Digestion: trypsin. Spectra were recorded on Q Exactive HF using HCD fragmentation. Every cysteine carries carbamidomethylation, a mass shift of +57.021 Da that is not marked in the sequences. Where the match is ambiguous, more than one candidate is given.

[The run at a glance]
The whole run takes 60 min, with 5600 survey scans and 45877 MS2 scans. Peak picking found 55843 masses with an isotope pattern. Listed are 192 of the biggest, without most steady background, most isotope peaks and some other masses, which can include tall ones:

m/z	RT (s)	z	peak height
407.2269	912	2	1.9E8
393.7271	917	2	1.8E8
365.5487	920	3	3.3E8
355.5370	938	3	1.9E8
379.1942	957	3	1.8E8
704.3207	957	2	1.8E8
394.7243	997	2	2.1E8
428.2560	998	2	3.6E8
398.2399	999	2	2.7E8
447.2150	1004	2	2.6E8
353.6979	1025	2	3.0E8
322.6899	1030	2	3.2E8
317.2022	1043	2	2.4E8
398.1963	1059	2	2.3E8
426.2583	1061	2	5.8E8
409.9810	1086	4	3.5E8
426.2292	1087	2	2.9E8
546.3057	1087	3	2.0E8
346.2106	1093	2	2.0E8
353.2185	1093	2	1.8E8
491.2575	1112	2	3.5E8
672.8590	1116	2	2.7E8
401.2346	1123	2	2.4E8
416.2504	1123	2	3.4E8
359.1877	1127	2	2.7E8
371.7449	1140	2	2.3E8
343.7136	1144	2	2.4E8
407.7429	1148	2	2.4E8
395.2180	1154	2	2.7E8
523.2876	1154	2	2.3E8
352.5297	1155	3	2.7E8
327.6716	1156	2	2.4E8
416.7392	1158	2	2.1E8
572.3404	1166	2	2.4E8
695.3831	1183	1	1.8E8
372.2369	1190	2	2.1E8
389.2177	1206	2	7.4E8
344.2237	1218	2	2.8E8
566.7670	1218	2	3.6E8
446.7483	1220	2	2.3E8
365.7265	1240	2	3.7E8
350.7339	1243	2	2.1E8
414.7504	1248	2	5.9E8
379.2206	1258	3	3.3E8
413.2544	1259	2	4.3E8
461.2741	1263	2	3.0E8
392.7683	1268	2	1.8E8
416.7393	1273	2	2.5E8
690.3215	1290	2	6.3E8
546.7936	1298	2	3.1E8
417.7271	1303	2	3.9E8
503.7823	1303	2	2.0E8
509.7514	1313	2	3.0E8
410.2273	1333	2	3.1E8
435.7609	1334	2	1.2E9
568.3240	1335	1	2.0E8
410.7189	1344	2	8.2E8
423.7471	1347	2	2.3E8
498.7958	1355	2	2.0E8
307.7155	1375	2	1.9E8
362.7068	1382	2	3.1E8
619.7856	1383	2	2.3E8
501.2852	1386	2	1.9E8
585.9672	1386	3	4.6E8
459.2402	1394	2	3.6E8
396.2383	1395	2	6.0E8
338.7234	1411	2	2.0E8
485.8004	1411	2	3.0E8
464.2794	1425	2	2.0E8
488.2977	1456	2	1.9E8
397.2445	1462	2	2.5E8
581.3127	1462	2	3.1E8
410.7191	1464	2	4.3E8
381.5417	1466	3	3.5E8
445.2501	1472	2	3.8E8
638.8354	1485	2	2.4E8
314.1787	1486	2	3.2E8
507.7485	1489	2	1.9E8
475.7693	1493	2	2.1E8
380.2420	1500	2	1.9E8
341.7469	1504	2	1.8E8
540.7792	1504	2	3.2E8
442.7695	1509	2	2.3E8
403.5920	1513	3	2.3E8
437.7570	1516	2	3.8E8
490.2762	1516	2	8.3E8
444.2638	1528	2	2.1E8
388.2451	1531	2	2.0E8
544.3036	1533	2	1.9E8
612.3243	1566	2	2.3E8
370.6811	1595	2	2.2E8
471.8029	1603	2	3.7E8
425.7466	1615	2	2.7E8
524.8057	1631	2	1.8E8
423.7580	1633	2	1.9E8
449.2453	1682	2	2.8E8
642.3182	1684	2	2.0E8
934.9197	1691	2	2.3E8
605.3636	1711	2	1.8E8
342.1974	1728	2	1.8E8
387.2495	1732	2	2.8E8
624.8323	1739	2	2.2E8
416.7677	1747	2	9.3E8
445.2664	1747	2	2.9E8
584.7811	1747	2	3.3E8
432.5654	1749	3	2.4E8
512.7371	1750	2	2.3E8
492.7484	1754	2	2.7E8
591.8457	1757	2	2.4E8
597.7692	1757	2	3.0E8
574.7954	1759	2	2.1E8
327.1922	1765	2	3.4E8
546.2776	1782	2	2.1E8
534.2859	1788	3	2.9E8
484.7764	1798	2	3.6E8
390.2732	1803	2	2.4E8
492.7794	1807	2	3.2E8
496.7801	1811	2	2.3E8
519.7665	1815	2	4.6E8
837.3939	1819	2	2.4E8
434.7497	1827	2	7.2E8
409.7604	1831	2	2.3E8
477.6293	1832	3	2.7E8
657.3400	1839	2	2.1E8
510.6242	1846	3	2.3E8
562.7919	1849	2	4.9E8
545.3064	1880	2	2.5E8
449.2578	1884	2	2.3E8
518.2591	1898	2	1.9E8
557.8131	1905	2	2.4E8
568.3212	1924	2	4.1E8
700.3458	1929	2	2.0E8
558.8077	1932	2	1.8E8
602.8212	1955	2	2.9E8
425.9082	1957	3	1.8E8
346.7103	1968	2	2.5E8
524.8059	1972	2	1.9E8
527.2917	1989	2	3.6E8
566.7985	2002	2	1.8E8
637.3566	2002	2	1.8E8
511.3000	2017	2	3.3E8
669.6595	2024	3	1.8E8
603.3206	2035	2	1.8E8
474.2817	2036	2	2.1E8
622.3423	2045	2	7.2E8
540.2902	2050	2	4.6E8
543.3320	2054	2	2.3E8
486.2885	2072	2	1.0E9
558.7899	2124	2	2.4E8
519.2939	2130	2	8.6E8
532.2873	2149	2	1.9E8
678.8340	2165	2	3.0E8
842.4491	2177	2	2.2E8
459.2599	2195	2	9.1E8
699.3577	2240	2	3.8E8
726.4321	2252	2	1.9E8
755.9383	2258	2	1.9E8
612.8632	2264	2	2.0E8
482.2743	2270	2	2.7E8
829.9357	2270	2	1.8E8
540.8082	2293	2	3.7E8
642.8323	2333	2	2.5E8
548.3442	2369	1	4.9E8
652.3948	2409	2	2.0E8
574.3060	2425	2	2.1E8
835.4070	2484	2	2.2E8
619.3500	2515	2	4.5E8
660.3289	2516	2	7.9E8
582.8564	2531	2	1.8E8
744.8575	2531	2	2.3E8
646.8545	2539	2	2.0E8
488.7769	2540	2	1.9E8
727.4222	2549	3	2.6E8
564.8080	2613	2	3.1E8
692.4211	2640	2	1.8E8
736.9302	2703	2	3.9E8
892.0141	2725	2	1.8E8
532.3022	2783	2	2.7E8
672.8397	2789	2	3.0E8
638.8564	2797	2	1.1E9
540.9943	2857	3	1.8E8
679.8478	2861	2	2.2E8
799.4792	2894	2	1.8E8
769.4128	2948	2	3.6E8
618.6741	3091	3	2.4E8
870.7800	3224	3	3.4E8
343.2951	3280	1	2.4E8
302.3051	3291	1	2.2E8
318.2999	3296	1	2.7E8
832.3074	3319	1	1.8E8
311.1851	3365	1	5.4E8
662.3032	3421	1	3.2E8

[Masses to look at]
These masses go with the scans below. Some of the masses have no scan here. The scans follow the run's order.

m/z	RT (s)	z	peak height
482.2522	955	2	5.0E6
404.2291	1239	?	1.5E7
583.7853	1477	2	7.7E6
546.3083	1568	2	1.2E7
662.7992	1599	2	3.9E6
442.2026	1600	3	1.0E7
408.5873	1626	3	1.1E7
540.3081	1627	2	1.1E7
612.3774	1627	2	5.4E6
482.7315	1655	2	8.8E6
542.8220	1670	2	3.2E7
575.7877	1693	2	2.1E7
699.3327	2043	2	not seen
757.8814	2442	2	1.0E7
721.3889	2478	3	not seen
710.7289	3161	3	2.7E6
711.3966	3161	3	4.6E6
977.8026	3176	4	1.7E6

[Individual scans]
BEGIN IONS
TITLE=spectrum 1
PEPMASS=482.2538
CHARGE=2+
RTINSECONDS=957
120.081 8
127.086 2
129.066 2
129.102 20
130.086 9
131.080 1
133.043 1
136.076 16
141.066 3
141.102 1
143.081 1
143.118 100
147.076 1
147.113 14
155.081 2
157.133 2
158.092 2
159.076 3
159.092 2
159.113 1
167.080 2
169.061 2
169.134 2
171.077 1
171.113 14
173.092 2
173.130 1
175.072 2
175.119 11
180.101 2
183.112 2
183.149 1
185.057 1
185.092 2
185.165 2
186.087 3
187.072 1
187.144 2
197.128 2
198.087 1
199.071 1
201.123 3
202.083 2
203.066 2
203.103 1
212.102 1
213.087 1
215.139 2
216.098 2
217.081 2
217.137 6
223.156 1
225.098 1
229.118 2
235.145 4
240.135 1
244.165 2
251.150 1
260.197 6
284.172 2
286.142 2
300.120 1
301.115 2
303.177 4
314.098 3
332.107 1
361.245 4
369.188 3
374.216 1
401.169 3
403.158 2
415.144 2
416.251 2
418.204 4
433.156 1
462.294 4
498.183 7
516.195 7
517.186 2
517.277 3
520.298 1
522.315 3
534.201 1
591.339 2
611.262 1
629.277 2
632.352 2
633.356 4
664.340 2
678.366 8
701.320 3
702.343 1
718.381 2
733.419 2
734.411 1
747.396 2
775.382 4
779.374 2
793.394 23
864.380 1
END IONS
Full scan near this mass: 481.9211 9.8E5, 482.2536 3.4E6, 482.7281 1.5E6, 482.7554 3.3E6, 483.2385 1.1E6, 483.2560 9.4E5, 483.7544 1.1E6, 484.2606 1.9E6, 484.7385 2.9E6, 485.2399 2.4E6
Fragment matches:
m/z 143.118: a(2)+
m/z 793.394: y(7)+
m/z 129.102: y(1)-H2O+
m/z 147.113: y(1)+
m/z 171.113: b(2)+
m/z 130.086: y(1)-NH3+
m/z 678.366: y(6)+
m/z 260.197: y(2)+
m/z 462.294: y(4)+
m/z 361.245: y(3)+
m/z 775.382: y(7)-H2O+
m/z 201.123: internal ID-CO
m/z 314.098: internal DSE-H2O
m/z 185.092: internal TT-H2O
m/z 591.339: y(5)+
m/z 187.144: internal TI-CO
m/z 217.081: internal SE
m/z 215.139: internal TI
m/z 286.142: b(3)+
m/z 197.128: internal TI-H2O
m/z 229.118: internal ID
m/z 175.072: internal DS-CO
m/z 203.066: internal DS
m/z 199.071: internal SE-H2O
m/z 203.103: internal TT
m/z 332.107: internal DSE
m/z 433.156: internal DSET
m/z 185.057: internal DS-H2O
Possible sequences:
#1 GIDSETTIK: near certain, 99%

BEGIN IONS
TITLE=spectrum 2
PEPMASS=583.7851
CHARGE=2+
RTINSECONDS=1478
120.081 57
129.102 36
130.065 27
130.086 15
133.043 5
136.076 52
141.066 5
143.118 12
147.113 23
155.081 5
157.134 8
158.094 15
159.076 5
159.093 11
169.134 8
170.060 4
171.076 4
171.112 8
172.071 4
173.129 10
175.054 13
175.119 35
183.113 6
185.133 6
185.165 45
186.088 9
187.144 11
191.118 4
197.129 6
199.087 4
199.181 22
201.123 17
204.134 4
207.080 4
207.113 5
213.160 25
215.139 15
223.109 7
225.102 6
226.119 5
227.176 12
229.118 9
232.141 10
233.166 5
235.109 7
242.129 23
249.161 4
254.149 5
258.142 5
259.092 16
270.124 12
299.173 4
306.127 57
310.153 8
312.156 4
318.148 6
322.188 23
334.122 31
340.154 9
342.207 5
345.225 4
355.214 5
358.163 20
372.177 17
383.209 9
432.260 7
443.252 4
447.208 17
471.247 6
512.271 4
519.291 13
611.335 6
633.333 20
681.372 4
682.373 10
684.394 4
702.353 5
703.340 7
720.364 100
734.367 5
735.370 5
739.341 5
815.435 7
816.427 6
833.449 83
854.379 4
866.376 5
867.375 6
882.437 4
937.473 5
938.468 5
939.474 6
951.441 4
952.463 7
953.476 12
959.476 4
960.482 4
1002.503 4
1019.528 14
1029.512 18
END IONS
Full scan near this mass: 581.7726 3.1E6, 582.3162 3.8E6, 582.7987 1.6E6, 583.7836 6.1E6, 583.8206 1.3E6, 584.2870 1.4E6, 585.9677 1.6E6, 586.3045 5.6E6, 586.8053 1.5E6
Fragment matches:
m/z 720.364: y(7)+
m/z 833.449: y(8)+
m/z 306.127: a(2)+
m/z 175.119: y(1)+
m/z 334.122: b(2)+
m/z 633.333: y(6)+
m/z 447.208: b(3)+
m/z 158.094: y(1)-NH3+
m/z 1019.528: y(9)+
m/z 519.291: y(5)+
m/z 270.124: b(2)-CH4SO+
m/z 159.093: Imm-W
m/z 232.141: y(2)+
m/z 383.209: b(3)-CH4SO+
m/z 815.435: y(8)-H2O+
m/z 703.340: y(7)-NH3+
m/z 432.260: y(4)+
m/z 816.427: y(8)-NH3+
m/z 702.353: y(7)-H2O+
m/z 1002.503: y(9)-NH3+
m/z 345.225: y(3)+
Possible sequences:
#1 M[Oxidation]WLSNSSIGR: near certain, 99%

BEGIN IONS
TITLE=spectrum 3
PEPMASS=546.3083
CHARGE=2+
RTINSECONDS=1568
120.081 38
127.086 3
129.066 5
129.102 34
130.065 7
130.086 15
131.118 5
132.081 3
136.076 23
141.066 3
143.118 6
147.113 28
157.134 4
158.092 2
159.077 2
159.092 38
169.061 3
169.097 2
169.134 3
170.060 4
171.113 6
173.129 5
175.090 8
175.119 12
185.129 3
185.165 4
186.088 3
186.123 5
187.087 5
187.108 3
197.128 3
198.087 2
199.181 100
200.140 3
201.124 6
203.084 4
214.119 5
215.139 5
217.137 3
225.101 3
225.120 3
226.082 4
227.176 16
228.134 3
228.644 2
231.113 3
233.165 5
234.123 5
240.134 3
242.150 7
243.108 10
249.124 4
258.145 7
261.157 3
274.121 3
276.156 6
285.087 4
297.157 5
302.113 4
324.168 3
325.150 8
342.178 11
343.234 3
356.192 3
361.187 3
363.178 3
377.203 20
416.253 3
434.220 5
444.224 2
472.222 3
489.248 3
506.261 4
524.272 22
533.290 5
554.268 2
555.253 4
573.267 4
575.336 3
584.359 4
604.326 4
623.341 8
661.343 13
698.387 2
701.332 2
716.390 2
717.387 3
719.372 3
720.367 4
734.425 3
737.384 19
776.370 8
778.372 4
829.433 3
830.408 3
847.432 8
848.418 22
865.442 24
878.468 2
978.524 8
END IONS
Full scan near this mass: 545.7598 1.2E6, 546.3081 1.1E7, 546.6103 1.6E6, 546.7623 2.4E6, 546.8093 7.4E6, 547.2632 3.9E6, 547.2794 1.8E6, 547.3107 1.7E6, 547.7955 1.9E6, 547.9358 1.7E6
Fragment matches:
m/z 199.181: a(2)+
m/z 120.081: Imm-F
m/z 129.102: y(1)-H2O+
m/z 147.113: y(1)+
m/z 865.442: y(7)+
m/z 524.272: y(4)+
m/z 848.418: y(7)-NH3+
m/z 377.203: y(3)+
m/z 737.384: y(6)+
m/z 227.176: b(2)+
m/z 130.086: y(1)-NH3+
m/z 342.178: internal QNV
m/z 243.108: internal QN
m/z 847.432: y(7)-H2O+
m/z 978.524: y(8)+
m/z 623.341: y(5)+
m/z 242.150: internal IQ
m/z 258.145: y(2)-H2O+
m/z 276.156: y(2)+
m/z 214.119: internal NV
m/z 186.123: internal NV-CO
m/z 249.124: internal FT
m/z 506.261: y(4)-H2O+
m/z 361.187: internal NVF
m/z 719.372: y(6)-H2O+
m/z 231.113: internal FT-H2O
m/z 489.248: internal QNVF
m/z 356.192: internal IQN
m/z 698.387: b(6)-NH3+
Possible sequences:
#1 IIQNVFTEK: near certain, 99%

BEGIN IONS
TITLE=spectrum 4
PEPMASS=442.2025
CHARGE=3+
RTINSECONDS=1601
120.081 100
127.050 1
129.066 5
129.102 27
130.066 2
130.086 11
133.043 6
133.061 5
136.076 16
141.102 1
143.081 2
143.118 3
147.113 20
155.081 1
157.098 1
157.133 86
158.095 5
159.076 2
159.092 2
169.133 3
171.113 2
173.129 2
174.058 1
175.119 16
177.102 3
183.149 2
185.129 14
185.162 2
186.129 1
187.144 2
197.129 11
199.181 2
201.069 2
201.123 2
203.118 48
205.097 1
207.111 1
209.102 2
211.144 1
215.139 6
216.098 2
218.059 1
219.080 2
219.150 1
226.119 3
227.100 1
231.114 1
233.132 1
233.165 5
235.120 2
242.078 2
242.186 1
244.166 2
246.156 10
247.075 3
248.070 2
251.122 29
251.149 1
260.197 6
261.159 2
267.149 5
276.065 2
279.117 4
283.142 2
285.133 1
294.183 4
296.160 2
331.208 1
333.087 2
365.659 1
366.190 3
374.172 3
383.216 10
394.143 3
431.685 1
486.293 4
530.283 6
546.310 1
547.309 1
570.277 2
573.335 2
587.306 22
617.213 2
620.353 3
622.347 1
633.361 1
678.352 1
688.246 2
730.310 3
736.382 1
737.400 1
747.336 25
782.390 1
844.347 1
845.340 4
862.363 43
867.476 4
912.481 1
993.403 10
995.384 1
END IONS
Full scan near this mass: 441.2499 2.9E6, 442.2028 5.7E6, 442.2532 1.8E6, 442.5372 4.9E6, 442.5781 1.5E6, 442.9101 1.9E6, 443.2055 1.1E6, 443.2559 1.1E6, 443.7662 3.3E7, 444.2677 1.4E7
Fragment matches:
m/z 120.081: Imm-F
m/z 157.133: a(2)+
m/z 862.363: y(7)+
m/z 251.122: internal FM-CO
m/z 747.336: y(6)+
m/z 587.306: y(5)+
m/z 175.119: y(1)+
m/z 185.129: b(2)+
m/z 383.216: y(3)+
m/z 993.403: y(8)+
m/z 246.156: y(2)+
m/z 530.283: y(4)+
m/z 133.043: Imm-C(cam)
m/z 233.165: internal IF-CO
m/z 845.340: y(7)-NH3+
m/z 279.117: internal FM
m/z 247.075: internal MD
m/z 177.102: internal GF-CO
m/z 394.143: internal FMD
m/z 366.190: y(3)-NH3+
m/z 730.310: y(6)-NH3+
m/z 374.172: y(6)++
m/z 219.080: internal MD-CO
m/z 276.065: internal DC
m/z 248.070: internal DC-CO
m/z 261.159: internal IF
m/z 209.102: internal HA
m/z 570.277: y(5)-NH3+
m/z 333.087: internal DCG
m/z 844.347: y(7)-H2O+
m/z 186.129: b(2)+ isotope
m/z 431.685: y(7)++
m/z 365.659: y(6)-NH3++
m/z 205.097: internal GF
m/z 218.059: internal CG
m/z 285.133: internal FH
Possible sequences:
#1 AIFMDCGFHAR: near certain, 99%

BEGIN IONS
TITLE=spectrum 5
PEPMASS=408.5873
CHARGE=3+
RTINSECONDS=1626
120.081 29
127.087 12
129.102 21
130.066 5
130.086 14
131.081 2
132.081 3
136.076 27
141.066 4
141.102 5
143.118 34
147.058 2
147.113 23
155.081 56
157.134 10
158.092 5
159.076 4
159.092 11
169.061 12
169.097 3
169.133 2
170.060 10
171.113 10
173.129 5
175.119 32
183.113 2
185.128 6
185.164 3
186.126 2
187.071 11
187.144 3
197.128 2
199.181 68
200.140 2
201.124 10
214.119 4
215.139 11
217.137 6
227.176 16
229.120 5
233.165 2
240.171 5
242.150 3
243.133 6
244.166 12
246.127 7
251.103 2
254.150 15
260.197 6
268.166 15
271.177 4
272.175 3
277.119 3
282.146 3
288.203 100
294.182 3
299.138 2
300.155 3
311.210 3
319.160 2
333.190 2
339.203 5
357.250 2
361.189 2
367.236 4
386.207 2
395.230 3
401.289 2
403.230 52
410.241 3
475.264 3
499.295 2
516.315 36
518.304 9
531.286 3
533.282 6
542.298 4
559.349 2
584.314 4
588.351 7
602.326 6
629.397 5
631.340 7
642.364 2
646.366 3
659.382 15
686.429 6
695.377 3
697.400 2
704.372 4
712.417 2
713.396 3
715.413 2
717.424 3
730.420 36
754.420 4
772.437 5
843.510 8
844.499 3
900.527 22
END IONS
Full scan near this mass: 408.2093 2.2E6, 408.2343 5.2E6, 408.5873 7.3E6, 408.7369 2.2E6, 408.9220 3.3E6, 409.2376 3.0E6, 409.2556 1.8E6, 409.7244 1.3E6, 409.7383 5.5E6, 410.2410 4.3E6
Fragment matches:
m/z 199.181: a(2)+
m/z 730.420: y(7)+
m/z 147.113: y(1)+
m/z 900.527: y(9)+
m/z 129.102: y(1)-H2O+
m/z 227.176: b(2)+
m/z 659.382: y(6)+
m/z 268.166: internal LPG
m/z 130.086: y(1)-NH3+
m/z 843.510: y(8)+
m/z 588.351: y(5)+
m/z 339.203: internal PGIA
m/z 242.150: internal GIA
m/z 475.264: y(4)+
m/z 713.396: y(7)-NH3+
m/z 410.241: internal PGIAA
m/z 319.160: y(3)+
m/z 499.295: y(10)++
m/z 712.417: y(7)-H2O+
m/z 642.364: y(6)-NH3+
Possible sequences:
#1 ILPGIAAIRGDK: near certain, 99%

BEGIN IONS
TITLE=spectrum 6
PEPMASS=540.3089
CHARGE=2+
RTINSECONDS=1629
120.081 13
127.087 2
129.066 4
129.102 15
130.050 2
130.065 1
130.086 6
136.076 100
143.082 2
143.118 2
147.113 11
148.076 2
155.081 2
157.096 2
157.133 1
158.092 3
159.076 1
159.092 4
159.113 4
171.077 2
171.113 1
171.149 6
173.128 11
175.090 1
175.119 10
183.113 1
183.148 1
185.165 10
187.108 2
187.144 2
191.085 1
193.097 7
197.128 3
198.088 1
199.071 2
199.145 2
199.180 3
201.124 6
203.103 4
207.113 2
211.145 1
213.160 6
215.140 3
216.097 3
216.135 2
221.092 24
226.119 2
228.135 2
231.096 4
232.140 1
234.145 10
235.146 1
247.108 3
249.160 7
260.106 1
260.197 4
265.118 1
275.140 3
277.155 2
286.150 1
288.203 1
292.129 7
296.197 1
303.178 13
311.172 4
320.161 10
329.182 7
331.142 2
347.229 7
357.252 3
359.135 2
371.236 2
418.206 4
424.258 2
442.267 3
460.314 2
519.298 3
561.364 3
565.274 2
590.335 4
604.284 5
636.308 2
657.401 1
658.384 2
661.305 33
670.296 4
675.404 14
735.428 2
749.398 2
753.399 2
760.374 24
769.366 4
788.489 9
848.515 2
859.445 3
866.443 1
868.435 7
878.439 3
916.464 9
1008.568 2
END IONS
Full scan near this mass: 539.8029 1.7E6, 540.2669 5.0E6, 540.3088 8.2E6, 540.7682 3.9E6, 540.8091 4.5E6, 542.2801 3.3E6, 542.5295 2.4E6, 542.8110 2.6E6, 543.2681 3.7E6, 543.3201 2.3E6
Fragment matches:
m/z 136.076: Imm-Y
m/z 129.102: y(1)-H2O+
m/z 675.404: y(6)+
m/z 147.113: y(1)+
m/z 234.145: y(2)+
m/z 788.489: y(7)+
m/z 292.129: b(3)+
m/z 347.229: y(3)+
m/z 329.182: internal INT
m/z 130.086: y(1)-NH3+
m/z 129.066: b(2)+
m/z 311.172: internal INT-H2O
m/z 561.364: y(5)+
m/z 442.267: internal INTI
m/z 460.314: y(4)+
m/z 658.384: y(6)-NH3+
m/z 1008.568: y(9)+
m/z 216.135: y(2)-H2O+
m/z 235.146: y(2)+ isotope
Possible sequences:
#1 AGYINTIISK: near certain, 99%

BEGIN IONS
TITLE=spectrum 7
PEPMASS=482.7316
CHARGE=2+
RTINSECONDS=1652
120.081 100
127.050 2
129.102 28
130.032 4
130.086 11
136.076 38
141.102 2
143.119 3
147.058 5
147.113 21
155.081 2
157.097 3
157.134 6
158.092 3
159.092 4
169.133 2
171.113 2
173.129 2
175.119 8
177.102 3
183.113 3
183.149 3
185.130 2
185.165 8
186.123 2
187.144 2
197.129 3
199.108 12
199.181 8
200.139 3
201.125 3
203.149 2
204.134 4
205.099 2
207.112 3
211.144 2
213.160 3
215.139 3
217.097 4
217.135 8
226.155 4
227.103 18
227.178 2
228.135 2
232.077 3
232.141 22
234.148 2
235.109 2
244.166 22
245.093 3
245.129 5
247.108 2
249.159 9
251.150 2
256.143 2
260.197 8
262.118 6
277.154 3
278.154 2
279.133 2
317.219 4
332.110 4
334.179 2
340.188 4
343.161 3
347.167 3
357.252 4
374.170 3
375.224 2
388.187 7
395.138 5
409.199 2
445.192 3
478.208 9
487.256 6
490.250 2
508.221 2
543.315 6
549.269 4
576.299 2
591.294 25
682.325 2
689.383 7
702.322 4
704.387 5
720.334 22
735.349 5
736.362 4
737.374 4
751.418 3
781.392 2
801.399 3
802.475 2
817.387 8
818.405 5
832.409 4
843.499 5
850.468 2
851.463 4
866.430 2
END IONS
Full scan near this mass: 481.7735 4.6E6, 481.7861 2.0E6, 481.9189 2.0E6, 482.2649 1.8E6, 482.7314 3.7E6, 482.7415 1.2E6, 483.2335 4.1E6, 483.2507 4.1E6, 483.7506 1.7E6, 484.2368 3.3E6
Fragment matches:
m/z 120.081: Imm-F
m/z 591.294: y(5)+
m/z 720.334: y(6)+
m/z 232.141: y(2)+
m/z 478.208: y(4)+
m/z 217.135: a(2)+
m/z 175.119: y(1)+
m/z 817.387: y(7)+
m/z 487.256: b(4)+
m/z 245.129: b(2)+
m/z 340.188: internal PEI
m/z 702.322: y(6)-H2O+
m/z 374.170: b(3)+
m/z 347.167: y(3)+
m/z 158.092: y(1)-NH3+
m/z 409.199: y(7)++
Possible sequences:
#1 FPEIMDGR: near certain, 99%

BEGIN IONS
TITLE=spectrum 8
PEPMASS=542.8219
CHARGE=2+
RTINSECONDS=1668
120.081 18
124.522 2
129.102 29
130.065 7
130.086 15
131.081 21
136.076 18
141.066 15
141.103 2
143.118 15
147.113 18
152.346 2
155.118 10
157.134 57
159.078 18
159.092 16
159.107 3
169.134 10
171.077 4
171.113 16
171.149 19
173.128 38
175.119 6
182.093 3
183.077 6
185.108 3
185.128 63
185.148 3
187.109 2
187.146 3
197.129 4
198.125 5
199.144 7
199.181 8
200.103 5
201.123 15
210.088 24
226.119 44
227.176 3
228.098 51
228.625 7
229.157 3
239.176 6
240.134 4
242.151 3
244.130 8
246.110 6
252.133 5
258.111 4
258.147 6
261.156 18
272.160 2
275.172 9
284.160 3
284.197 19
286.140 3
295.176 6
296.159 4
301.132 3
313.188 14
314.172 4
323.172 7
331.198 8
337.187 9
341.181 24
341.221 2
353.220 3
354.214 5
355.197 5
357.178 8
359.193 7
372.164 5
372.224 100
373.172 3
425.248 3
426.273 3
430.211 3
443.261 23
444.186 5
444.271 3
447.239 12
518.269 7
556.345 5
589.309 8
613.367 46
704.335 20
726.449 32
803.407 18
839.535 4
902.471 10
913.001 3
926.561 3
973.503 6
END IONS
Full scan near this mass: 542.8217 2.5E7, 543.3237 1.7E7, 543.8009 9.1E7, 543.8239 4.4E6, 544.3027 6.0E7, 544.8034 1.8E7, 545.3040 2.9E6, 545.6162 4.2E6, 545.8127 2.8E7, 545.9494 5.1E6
Fragment matches:
m/z 372.224: y(3)+
m/z 228.098: b(3)-H2O+
m/z 613.367: y(6)+
m/z 726.449: y(7)+
m/z 129.102: y(1)-H2O+
m/z 341.181: b(4)-H2O+
m/z 443.261: y(4)+
m/z 131.081: a(2)+
m/z 284.197: internal ILG
m/z 159.078: b(2)+
m/z 147.113: y(1)+
m/z 141.066: b(2)-H2O+
m/z 130.086: y(1)-NH3+
m/z 275.172: y(2)+
m/z 331.198: a(4)+
m/z 359.193: b(4)+
m/z 258.147: y(2)-NH3+
m/z 246.110: b(3)+
m/z 355.197: y(3)-NH3+
m/z 556.345: y(5)+
m/z 354.214: y(3)-H2O+
m/z 839.535: y(8)+
m/z 242.151: internal GLA
m/z 926.561: y(9)+
m/z 425.248: y(4)-H2O+
Possible sequences:
#1 GTSILGLAPQK: near certain, 99%

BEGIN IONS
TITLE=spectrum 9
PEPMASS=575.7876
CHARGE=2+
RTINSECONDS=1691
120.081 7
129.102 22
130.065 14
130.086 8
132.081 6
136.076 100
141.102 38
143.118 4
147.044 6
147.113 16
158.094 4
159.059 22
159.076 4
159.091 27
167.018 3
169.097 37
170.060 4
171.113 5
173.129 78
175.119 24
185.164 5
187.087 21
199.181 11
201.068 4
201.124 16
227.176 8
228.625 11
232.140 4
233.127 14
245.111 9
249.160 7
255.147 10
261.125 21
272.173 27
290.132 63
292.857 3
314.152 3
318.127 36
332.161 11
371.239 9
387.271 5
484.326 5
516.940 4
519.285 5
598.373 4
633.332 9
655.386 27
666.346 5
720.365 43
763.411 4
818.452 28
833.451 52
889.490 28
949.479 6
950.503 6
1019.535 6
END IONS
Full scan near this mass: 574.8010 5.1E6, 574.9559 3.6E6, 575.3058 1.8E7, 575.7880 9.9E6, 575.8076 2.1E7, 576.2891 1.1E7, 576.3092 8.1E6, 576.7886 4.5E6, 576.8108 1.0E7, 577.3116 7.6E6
Against scan 2, this peptide measures about 16.00 Da lighter. Shared peaks include that scan's y(1)+, y(2)+, y(5)+, y(6)+, y(7)+, y(8)+ and y(9)+. Shifted by that mass: scan 2's b(2)+ to 318.127.
Fragment matches:
m/z 290.132: a(2)+
m/z 833.451: y(8)+
m/z 720.365: y(7)+
m/z 318.127: b(2)+
m/z 159.091: Imm-W
m/z 175.119: y(1)+
m/z 633.332: y(6)+
m/z 1019.535: y(9)+
m/z 519.285: y(5)+
m/z 232.140: y(2)+
m/z 158.094: y(1)-NH3+
Possible sequences:
#1 MWLSNSSIGR: near certain, 99%
Probable second peptide in the scan: YPAYGNLVPR, 2+, precursor 575.31. Ions: b(2)+ 261.125, y(2)+ 272.173, b(3)+ 332.161, y(3)+ 371.239, y(4)+ 484.326, y(6)+ 655.386, y(7)+ 818.452, y(8)+ 889.490

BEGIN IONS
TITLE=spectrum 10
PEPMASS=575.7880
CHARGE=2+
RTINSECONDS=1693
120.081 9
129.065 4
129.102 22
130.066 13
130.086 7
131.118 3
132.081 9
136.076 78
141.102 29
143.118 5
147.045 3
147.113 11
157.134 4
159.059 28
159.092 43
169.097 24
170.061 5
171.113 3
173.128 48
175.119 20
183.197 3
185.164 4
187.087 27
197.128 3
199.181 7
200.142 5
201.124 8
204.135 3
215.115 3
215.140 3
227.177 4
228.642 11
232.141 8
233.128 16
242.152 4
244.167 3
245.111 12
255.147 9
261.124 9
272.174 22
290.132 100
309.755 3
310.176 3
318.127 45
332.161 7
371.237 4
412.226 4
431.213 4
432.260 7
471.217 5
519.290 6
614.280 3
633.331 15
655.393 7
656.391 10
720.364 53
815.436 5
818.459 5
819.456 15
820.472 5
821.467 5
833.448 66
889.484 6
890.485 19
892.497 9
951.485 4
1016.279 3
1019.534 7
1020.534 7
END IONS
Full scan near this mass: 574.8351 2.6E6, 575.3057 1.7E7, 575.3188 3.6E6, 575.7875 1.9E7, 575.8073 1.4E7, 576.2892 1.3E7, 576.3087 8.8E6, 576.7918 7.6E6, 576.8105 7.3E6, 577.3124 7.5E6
Same precursor as scan 9 and at about the same time. Recurring here: that scan's b(2)+, y(1)+, y(2)+, y(5)+, y(6)+, y(7)+, y(8)+ and y(9)+.
Fragment matches:
m/z 290.132: a(2)+
m/z 833.448: y(8)+
m/z 720.364: y(7)+
m/z 318.127: b(2)+
m/z 159.092: Imm-W
m/z 175.119: y(1)+
m/z 633.331: y(6)+
m/z 232.141: y(2)+
m/z 432.260: y(4)+
m/z 1020.534: y(9)+ isotope
m/z 1019.534: y(9)+
m/z 519.290: y(5)+
m/z 815.436: y(8)-H2O+
m/z 431.213: b(3)+
m/z 215.115: y(2)-NH3+
m/z 614.280: b(5)-H2O+
Possible sequences:
#1 MWLSNSSIGR: near certain, 99%

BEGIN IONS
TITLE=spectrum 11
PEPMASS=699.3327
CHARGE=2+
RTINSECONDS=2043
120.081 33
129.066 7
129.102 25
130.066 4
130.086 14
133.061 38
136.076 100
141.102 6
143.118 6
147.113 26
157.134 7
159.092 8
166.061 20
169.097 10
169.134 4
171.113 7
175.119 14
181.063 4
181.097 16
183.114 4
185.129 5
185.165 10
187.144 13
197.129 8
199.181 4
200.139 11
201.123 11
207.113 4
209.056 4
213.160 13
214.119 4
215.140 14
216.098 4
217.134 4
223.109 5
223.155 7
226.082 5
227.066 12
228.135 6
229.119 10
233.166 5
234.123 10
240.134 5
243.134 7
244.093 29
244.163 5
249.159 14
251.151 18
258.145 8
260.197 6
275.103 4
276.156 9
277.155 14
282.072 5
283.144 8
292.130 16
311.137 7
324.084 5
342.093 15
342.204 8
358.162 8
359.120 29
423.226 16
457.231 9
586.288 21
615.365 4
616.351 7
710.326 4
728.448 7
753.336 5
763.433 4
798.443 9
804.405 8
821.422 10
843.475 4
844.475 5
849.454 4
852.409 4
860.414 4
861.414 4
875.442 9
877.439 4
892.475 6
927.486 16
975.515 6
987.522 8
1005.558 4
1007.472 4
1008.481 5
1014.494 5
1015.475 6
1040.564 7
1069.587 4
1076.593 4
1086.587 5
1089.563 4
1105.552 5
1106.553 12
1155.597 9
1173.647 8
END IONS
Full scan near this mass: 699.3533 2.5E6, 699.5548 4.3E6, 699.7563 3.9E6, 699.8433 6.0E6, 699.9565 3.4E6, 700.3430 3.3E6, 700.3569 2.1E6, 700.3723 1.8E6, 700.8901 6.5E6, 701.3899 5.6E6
Fragment matches:
m/z 136.076: Imm-Y
m/z 292.130: b(2)+
m/z 175.119: y(1)+
m/z 1106.553: y(10)+ isotope
m/z 728.448: y(7)+
m/z 1105.552: y(10)+
m/z 844.475: y(8)+ isotope
m/z 615.365: y(6)+
m/z 275.103: b(2)-NH3+
m/z 843.475: y(8)+
Possible sequences:
#1 YQMMDIQAAIGR with an M+1 precursor: toss-up, 40%
#2 KKTDDLSSCSEK: long shot, 15%
The evidence is split between these peptides.

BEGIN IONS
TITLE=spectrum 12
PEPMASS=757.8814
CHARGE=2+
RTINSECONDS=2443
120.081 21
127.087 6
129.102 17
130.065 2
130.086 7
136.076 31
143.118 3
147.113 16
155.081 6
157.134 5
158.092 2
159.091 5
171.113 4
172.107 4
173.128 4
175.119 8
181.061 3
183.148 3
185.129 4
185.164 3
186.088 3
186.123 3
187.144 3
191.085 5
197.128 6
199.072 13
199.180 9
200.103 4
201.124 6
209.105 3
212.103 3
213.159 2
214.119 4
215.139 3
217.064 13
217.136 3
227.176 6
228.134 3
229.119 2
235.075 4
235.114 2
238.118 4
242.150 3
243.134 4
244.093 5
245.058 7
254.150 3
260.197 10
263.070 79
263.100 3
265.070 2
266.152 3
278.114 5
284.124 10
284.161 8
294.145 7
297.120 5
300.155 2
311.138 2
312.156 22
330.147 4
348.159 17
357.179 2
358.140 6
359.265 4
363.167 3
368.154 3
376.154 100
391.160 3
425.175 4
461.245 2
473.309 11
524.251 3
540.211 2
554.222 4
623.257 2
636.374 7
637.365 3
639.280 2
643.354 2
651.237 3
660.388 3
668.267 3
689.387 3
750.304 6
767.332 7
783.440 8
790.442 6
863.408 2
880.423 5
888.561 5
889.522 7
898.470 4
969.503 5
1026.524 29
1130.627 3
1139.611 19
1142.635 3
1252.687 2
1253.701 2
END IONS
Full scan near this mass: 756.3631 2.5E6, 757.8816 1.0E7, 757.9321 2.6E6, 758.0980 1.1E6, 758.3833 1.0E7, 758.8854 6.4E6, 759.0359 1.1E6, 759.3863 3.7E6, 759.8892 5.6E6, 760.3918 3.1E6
Fragment matches:
m/z 376.154: b(3)+
m/z 263.070: b(2)+
m/z 136.076: Imm-Y
m/z 1026.524: y(9)+
m/z 312.156: b(3)-CH4SO+
m/z 120.081: Imm-F
m/z 1139.611: y(10)+
m/z 348.159: a(3)+
m/z 129.102: y(1)-H2O+
m/z 147.113: y(1)+
m/z 199.072: b(2)-CH4SO+
m/z 473.309: y(4)+
m/z 260.197: y(2)+
m/z 199.180: internal II-CO
m/z 783.440: y(6)+
m/z 245.058: b(2)-H2O+
m/z 636.374: y(5)+
m/z 130.086: y(1)-NH3+
m/z 201.124: internal DI-CO
m/z 227.176: internal II
m/z 358.140: b(3)-H2O+
m/z 278.114: internal YN
m/z 244.093: internal GAD
m/z 969.503: y(8)+
m/z 898.470: y(7)+
m/z 214.119: internal NV
m/z 359.265: y(3)+
m/z 235.075: a(2)+
m/z 171.113: internal IG
m/z 391.160: internal GADF
m/z 185.164: internal VL-CO
m/z 143.118: internal IG-CO
m/z 524.251: internal FYNV
m/z 186.123: internal NV-CO
m/z 242.150: internal IGA
m/z 540.211: internal DFYN
m/z 357.179: internal IGAD
m/z 1253.701: y(11)+ isotope
m/z 213.159: internal VL
m/z 229.119: internal DI
m/z 311.138: internal FY
m/z 1252.687: y(11)+
Possible sequences:
#1 M[Oxidation]DIIGADFYNVLK: near certain, 99%

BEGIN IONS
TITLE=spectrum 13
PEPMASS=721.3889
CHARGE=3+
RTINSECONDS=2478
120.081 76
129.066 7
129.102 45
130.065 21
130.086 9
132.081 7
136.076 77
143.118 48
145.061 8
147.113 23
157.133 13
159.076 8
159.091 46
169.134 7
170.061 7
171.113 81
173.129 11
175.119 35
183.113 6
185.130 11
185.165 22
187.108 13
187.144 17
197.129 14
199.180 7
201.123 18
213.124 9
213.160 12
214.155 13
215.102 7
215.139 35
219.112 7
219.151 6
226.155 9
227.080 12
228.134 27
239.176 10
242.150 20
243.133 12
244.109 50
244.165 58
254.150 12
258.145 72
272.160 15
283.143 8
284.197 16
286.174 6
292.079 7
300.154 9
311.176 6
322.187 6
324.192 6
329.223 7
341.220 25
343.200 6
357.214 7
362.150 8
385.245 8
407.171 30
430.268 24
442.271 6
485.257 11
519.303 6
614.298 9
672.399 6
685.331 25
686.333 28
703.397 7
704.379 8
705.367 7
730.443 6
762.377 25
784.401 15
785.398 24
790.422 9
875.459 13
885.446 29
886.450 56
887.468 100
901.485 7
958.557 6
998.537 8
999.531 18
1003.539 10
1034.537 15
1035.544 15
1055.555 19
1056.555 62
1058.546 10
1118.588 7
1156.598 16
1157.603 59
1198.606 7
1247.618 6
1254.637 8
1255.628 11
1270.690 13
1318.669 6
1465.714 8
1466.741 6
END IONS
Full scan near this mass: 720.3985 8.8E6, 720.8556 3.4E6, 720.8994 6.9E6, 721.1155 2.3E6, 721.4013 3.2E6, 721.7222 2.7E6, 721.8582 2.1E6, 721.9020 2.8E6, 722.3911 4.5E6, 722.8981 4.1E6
Fragment matches:
m/z 120.081: Imm-F
m/z 258.145: b(3)+
m/z 244.165: y(2)+
m/z 886.450: b(17)++
m/z 129.102: y(1)-H2O+
m/z 341.220: internal LVQ
m/z 762.377: y(7)+
m/z 147.113: y(1)+
m/z 242.150: internal IGA
m/z 999.531: b(19)-H2O++
m/z 1270.690: b(12)-NH3+
m/z 875.459: y(8)+
m/z 1003.539: y(9)+
m/z 226.155: y(2)-H2O+
m/z 130.086: y(1)-NH3+
m/z 1465.714: y(13)+
m/z 145.061: b(2)+
m/z 357.214: b(4)+
m/z 1118.588: y(10)+
m/z 705.367: y(6)+
m/z 519.303: y(4)+
m/z 1318.669: y(12)+
m/z 1247.618: y(11)+
Possible sequences:
#1 SGLVQLVFAEDKIGADQFPK: near certain, 99%
Probable second peptide in the scan: VALTGLTVAEYFR, 2+, precursor 720.40. Ions: b(2)+ 171.113, y(1)+ 175.119, b(3)+ 284.197, y(2)+ 322.187, b(4)+ 385.245, y(5)+ 685.331, y(6)+ 784.401, y(7)+ 885.446, y(8)+ 998.537, y(9)+ 1055.555, y(10)+ 1156.598

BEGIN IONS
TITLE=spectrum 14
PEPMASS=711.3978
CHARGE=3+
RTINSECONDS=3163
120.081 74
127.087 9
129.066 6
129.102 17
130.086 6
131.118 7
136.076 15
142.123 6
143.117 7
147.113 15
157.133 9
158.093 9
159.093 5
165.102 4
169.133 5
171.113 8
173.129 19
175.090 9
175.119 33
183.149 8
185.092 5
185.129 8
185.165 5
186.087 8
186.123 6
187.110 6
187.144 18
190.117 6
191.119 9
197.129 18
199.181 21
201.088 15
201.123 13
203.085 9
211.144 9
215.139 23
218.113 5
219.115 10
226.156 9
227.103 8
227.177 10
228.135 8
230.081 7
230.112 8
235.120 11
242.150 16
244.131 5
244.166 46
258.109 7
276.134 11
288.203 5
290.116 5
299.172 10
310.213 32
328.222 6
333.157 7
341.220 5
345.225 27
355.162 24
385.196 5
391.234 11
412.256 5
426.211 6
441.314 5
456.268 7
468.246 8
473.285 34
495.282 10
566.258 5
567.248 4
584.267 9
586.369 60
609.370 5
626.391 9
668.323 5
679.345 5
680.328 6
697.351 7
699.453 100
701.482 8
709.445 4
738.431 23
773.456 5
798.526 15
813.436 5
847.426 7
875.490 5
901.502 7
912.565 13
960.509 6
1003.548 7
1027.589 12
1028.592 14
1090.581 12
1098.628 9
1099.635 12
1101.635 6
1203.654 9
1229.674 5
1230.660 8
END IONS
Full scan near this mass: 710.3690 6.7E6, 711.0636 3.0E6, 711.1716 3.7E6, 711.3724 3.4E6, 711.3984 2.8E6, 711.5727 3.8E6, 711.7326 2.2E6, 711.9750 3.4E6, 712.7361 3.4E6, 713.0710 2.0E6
Fragment matches:
m/z 699.453: y(6)+
m/z 120.081: Imm-F
m/z 586.369: y(5)+
m/z 473.285: y(4)+
m/z 175.119: y(1)+
m/z 310.213: b(3)-H2O+
m/z 345.225: y(3)+
m/z 215.139: b(2)+
m/z 199.181: internal LI-CO
m/z 197.129: b(2)-H2O+
m/z 187.144: a(2)+
m/z 242.150: internal LQ
m/z 798.526: y(7)+
m/z 1028.592: y(9)+ isotope
m/z 912.565: y(8)+
m/z 1027.589: y(9)+
m/z 1099.635: y(10)+ isotope
m/z 276.134: internal FQ
m/z 299.172: internal INA
m/z 227.177: internal LI
m/z 219.115: internal AF
m/z 158.093: y(1)-NH3+
m/z 626.391: b(6)+
m/z 203.085: internal MA
m/z 1098.628: y(10)+
m/z 175.090: internal MA-CO
m/z 191.119: internal AF-CO
m/z 171.113: internal GI
m/z 228.135: internal IN
m/z 186.087: internal NA
m/z 143.117: internal GI-CO
m/z 901.502: b(8)+
m/z 333.157: internal NAF
m/z 328.222: b(3)+
m/z 773.456: b(7)+
m/z 412.256: internal LINA
m/z 1229.674: y(11)+
m/z 441.314: b(4)+
m/z 288.203: y(2)+
m/z 341.220: internal LIN
m/z 609.370: b(6)-NH3+
Possible sequences:
#1 LTLINAFQMADNVLLQGIR with an M+2 precursor: near certain, 99%

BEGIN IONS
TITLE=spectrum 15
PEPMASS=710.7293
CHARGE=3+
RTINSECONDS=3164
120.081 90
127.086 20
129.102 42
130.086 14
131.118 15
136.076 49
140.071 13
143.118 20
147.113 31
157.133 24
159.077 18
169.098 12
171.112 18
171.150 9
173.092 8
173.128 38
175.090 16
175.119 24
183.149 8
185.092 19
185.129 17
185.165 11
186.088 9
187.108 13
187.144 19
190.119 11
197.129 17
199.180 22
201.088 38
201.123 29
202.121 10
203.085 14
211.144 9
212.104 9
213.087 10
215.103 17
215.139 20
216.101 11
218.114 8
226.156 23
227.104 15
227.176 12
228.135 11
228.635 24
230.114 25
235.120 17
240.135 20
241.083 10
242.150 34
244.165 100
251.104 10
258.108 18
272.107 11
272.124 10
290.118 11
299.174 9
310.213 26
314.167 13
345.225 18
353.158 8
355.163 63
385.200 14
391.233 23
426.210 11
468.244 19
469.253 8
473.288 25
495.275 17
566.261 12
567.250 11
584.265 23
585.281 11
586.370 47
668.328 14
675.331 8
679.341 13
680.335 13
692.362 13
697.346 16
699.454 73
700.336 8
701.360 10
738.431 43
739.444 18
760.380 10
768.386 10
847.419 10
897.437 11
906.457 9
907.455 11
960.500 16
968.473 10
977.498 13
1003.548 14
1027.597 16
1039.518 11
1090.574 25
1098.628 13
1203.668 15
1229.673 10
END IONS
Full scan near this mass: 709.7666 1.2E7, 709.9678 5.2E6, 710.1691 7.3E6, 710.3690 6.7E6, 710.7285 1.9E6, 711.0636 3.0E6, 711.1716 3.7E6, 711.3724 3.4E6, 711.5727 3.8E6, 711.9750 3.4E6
Fragment matches:
m/z 120.081: Imm-F
m/z 699.454: y(6)+
m/z 586.370: y(5)+
m/z 310.213: b(3)-H2O+
m/z 473.288: y(4)+
m/z 175.119: y(1)+
m/z 228.635: y(4)-NH3++
m/z 215.139: b(2)+
m/z 187.144: a(2)+
m/z 345.225: y(3)+
m/z 197.129: b(2)-H2O+
m/z 1027.597: y(9)+
m/z 1098.628: y(10)+
m/z 1229.673: y(11)+
m/z 299.174: internal INA
Possible sequences:
#1 LTLINAFQMADNVLLQGIR: near certain, 99%

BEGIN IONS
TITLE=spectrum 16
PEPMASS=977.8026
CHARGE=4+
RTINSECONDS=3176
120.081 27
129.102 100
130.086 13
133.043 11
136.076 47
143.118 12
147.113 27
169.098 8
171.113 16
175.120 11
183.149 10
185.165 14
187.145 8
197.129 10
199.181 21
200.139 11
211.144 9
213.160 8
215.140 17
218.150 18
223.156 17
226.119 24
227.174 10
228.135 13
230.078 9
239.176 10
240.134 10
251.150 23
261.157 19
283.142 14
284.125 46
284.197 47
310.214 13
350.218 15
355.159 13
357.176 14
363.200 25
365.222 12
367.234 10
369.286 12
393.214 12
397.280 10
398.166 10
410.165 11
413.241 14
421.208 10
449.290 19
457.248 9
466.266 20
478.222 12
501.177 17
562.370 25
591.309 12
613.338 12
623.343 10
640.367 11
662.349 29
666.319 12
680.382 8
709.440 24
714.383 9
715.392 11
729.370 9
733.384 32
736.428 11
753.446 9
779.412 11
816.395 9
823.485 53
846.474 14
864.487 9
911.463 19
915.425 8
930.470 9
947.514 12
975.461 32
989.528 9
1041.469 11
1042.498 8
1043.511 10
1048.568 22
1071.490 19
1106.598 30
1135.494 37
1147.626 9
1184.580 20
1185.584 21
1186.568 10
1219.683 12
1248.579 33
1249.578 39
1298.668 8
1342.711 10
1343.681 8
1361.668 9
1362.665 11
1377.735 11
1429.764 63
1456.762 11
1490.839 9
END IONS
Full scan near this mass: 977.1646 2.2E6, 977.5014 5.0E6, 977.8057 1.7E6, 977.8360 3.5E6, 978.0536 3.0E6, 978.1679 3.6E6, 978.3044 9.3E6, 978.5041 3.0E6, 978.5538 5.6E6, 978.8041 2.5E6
Fragment matches:
m/z 1429.764: y(14)+
m/z 823.485: b(7)+
m/z 284.197: internal GLI
m/z 136.076: Imm-Y
m/z 284.125: internal PAD
m/z 733.384: y(7)+
m/z 1106.598: b(10)+
m/z 662.349: y(6)+
m/z 120.081: Imm-F
m/z 562.370: b(5)+
m/z 363.200: y(3)+
m/z 709.440: b(6)+
m/z 251.150: b(2)+
m/z 1048.568: y(10)+
m/z 449.290: b(4)+
m/z 223.156: a(2)+
m/z 350.218: b(3)+
m/z 846.474: y(8)+
m/z 283.142: internal NPA
m/z 478.222: y(4)+
m/z 947.514: y(9)+
m/z 591.309: y(5)+
m/z 1219.683: b(11)+
m/z 175.120: y(1)+
m/z 715.392: y(14)++
m/z 1377.735: b(13)+
m/z 398.166: internal NPAD
m/z 421.208: internal LYSG
m/z 864.487: y(17)++
m/z 989.528: y(19)++
m/z 1490.839: b(14)+
m/z 1147.626: y(11)+
m/z 680.382: b(13)-H2O++
Possible sequences:
#1 HIVVIFNPADITGLITLLYSGLKPGQVTTLAALDSTR: near certain, 99%

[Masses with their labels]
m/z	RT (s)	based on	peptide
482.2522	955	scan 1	GIDSETTIK
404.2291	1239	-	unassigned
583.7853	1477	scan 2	M[Oxidation]WLSNSSIGR
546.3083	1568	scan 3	IIQNVFTEK
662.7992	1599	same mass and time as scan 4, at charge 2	AIFMDCGFHAR
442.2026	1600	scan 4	AIFMDCGFHAR
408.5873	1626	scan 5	ILPGIAAIRGDK
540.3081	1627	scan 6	AGYINTIISK
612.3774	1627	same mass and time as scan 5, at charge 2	ILPGIAAIRGDK
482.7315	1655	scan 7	FPEIMDGR
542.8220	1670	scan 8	GTSILGLAPQK
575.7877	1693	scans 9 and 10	MWLSNSSIGR
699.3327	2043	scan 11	YQMMDIQAAIGR with an M+1 precursor (only a guess)
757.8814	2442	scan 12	M[Oxidation]DIIGADFYNVLK
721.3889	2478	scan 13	SGLVQLVFAEDKIGADQFPK
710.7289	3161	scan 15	LTLINAFQMADNVLLQGIR
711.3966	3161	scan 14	LTLINAFQMADNVLLQGIR with an M+2 precursor
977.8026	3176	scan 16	HIVVIFNPADITGLITLLYSGLKPGQVTTLAALDSTR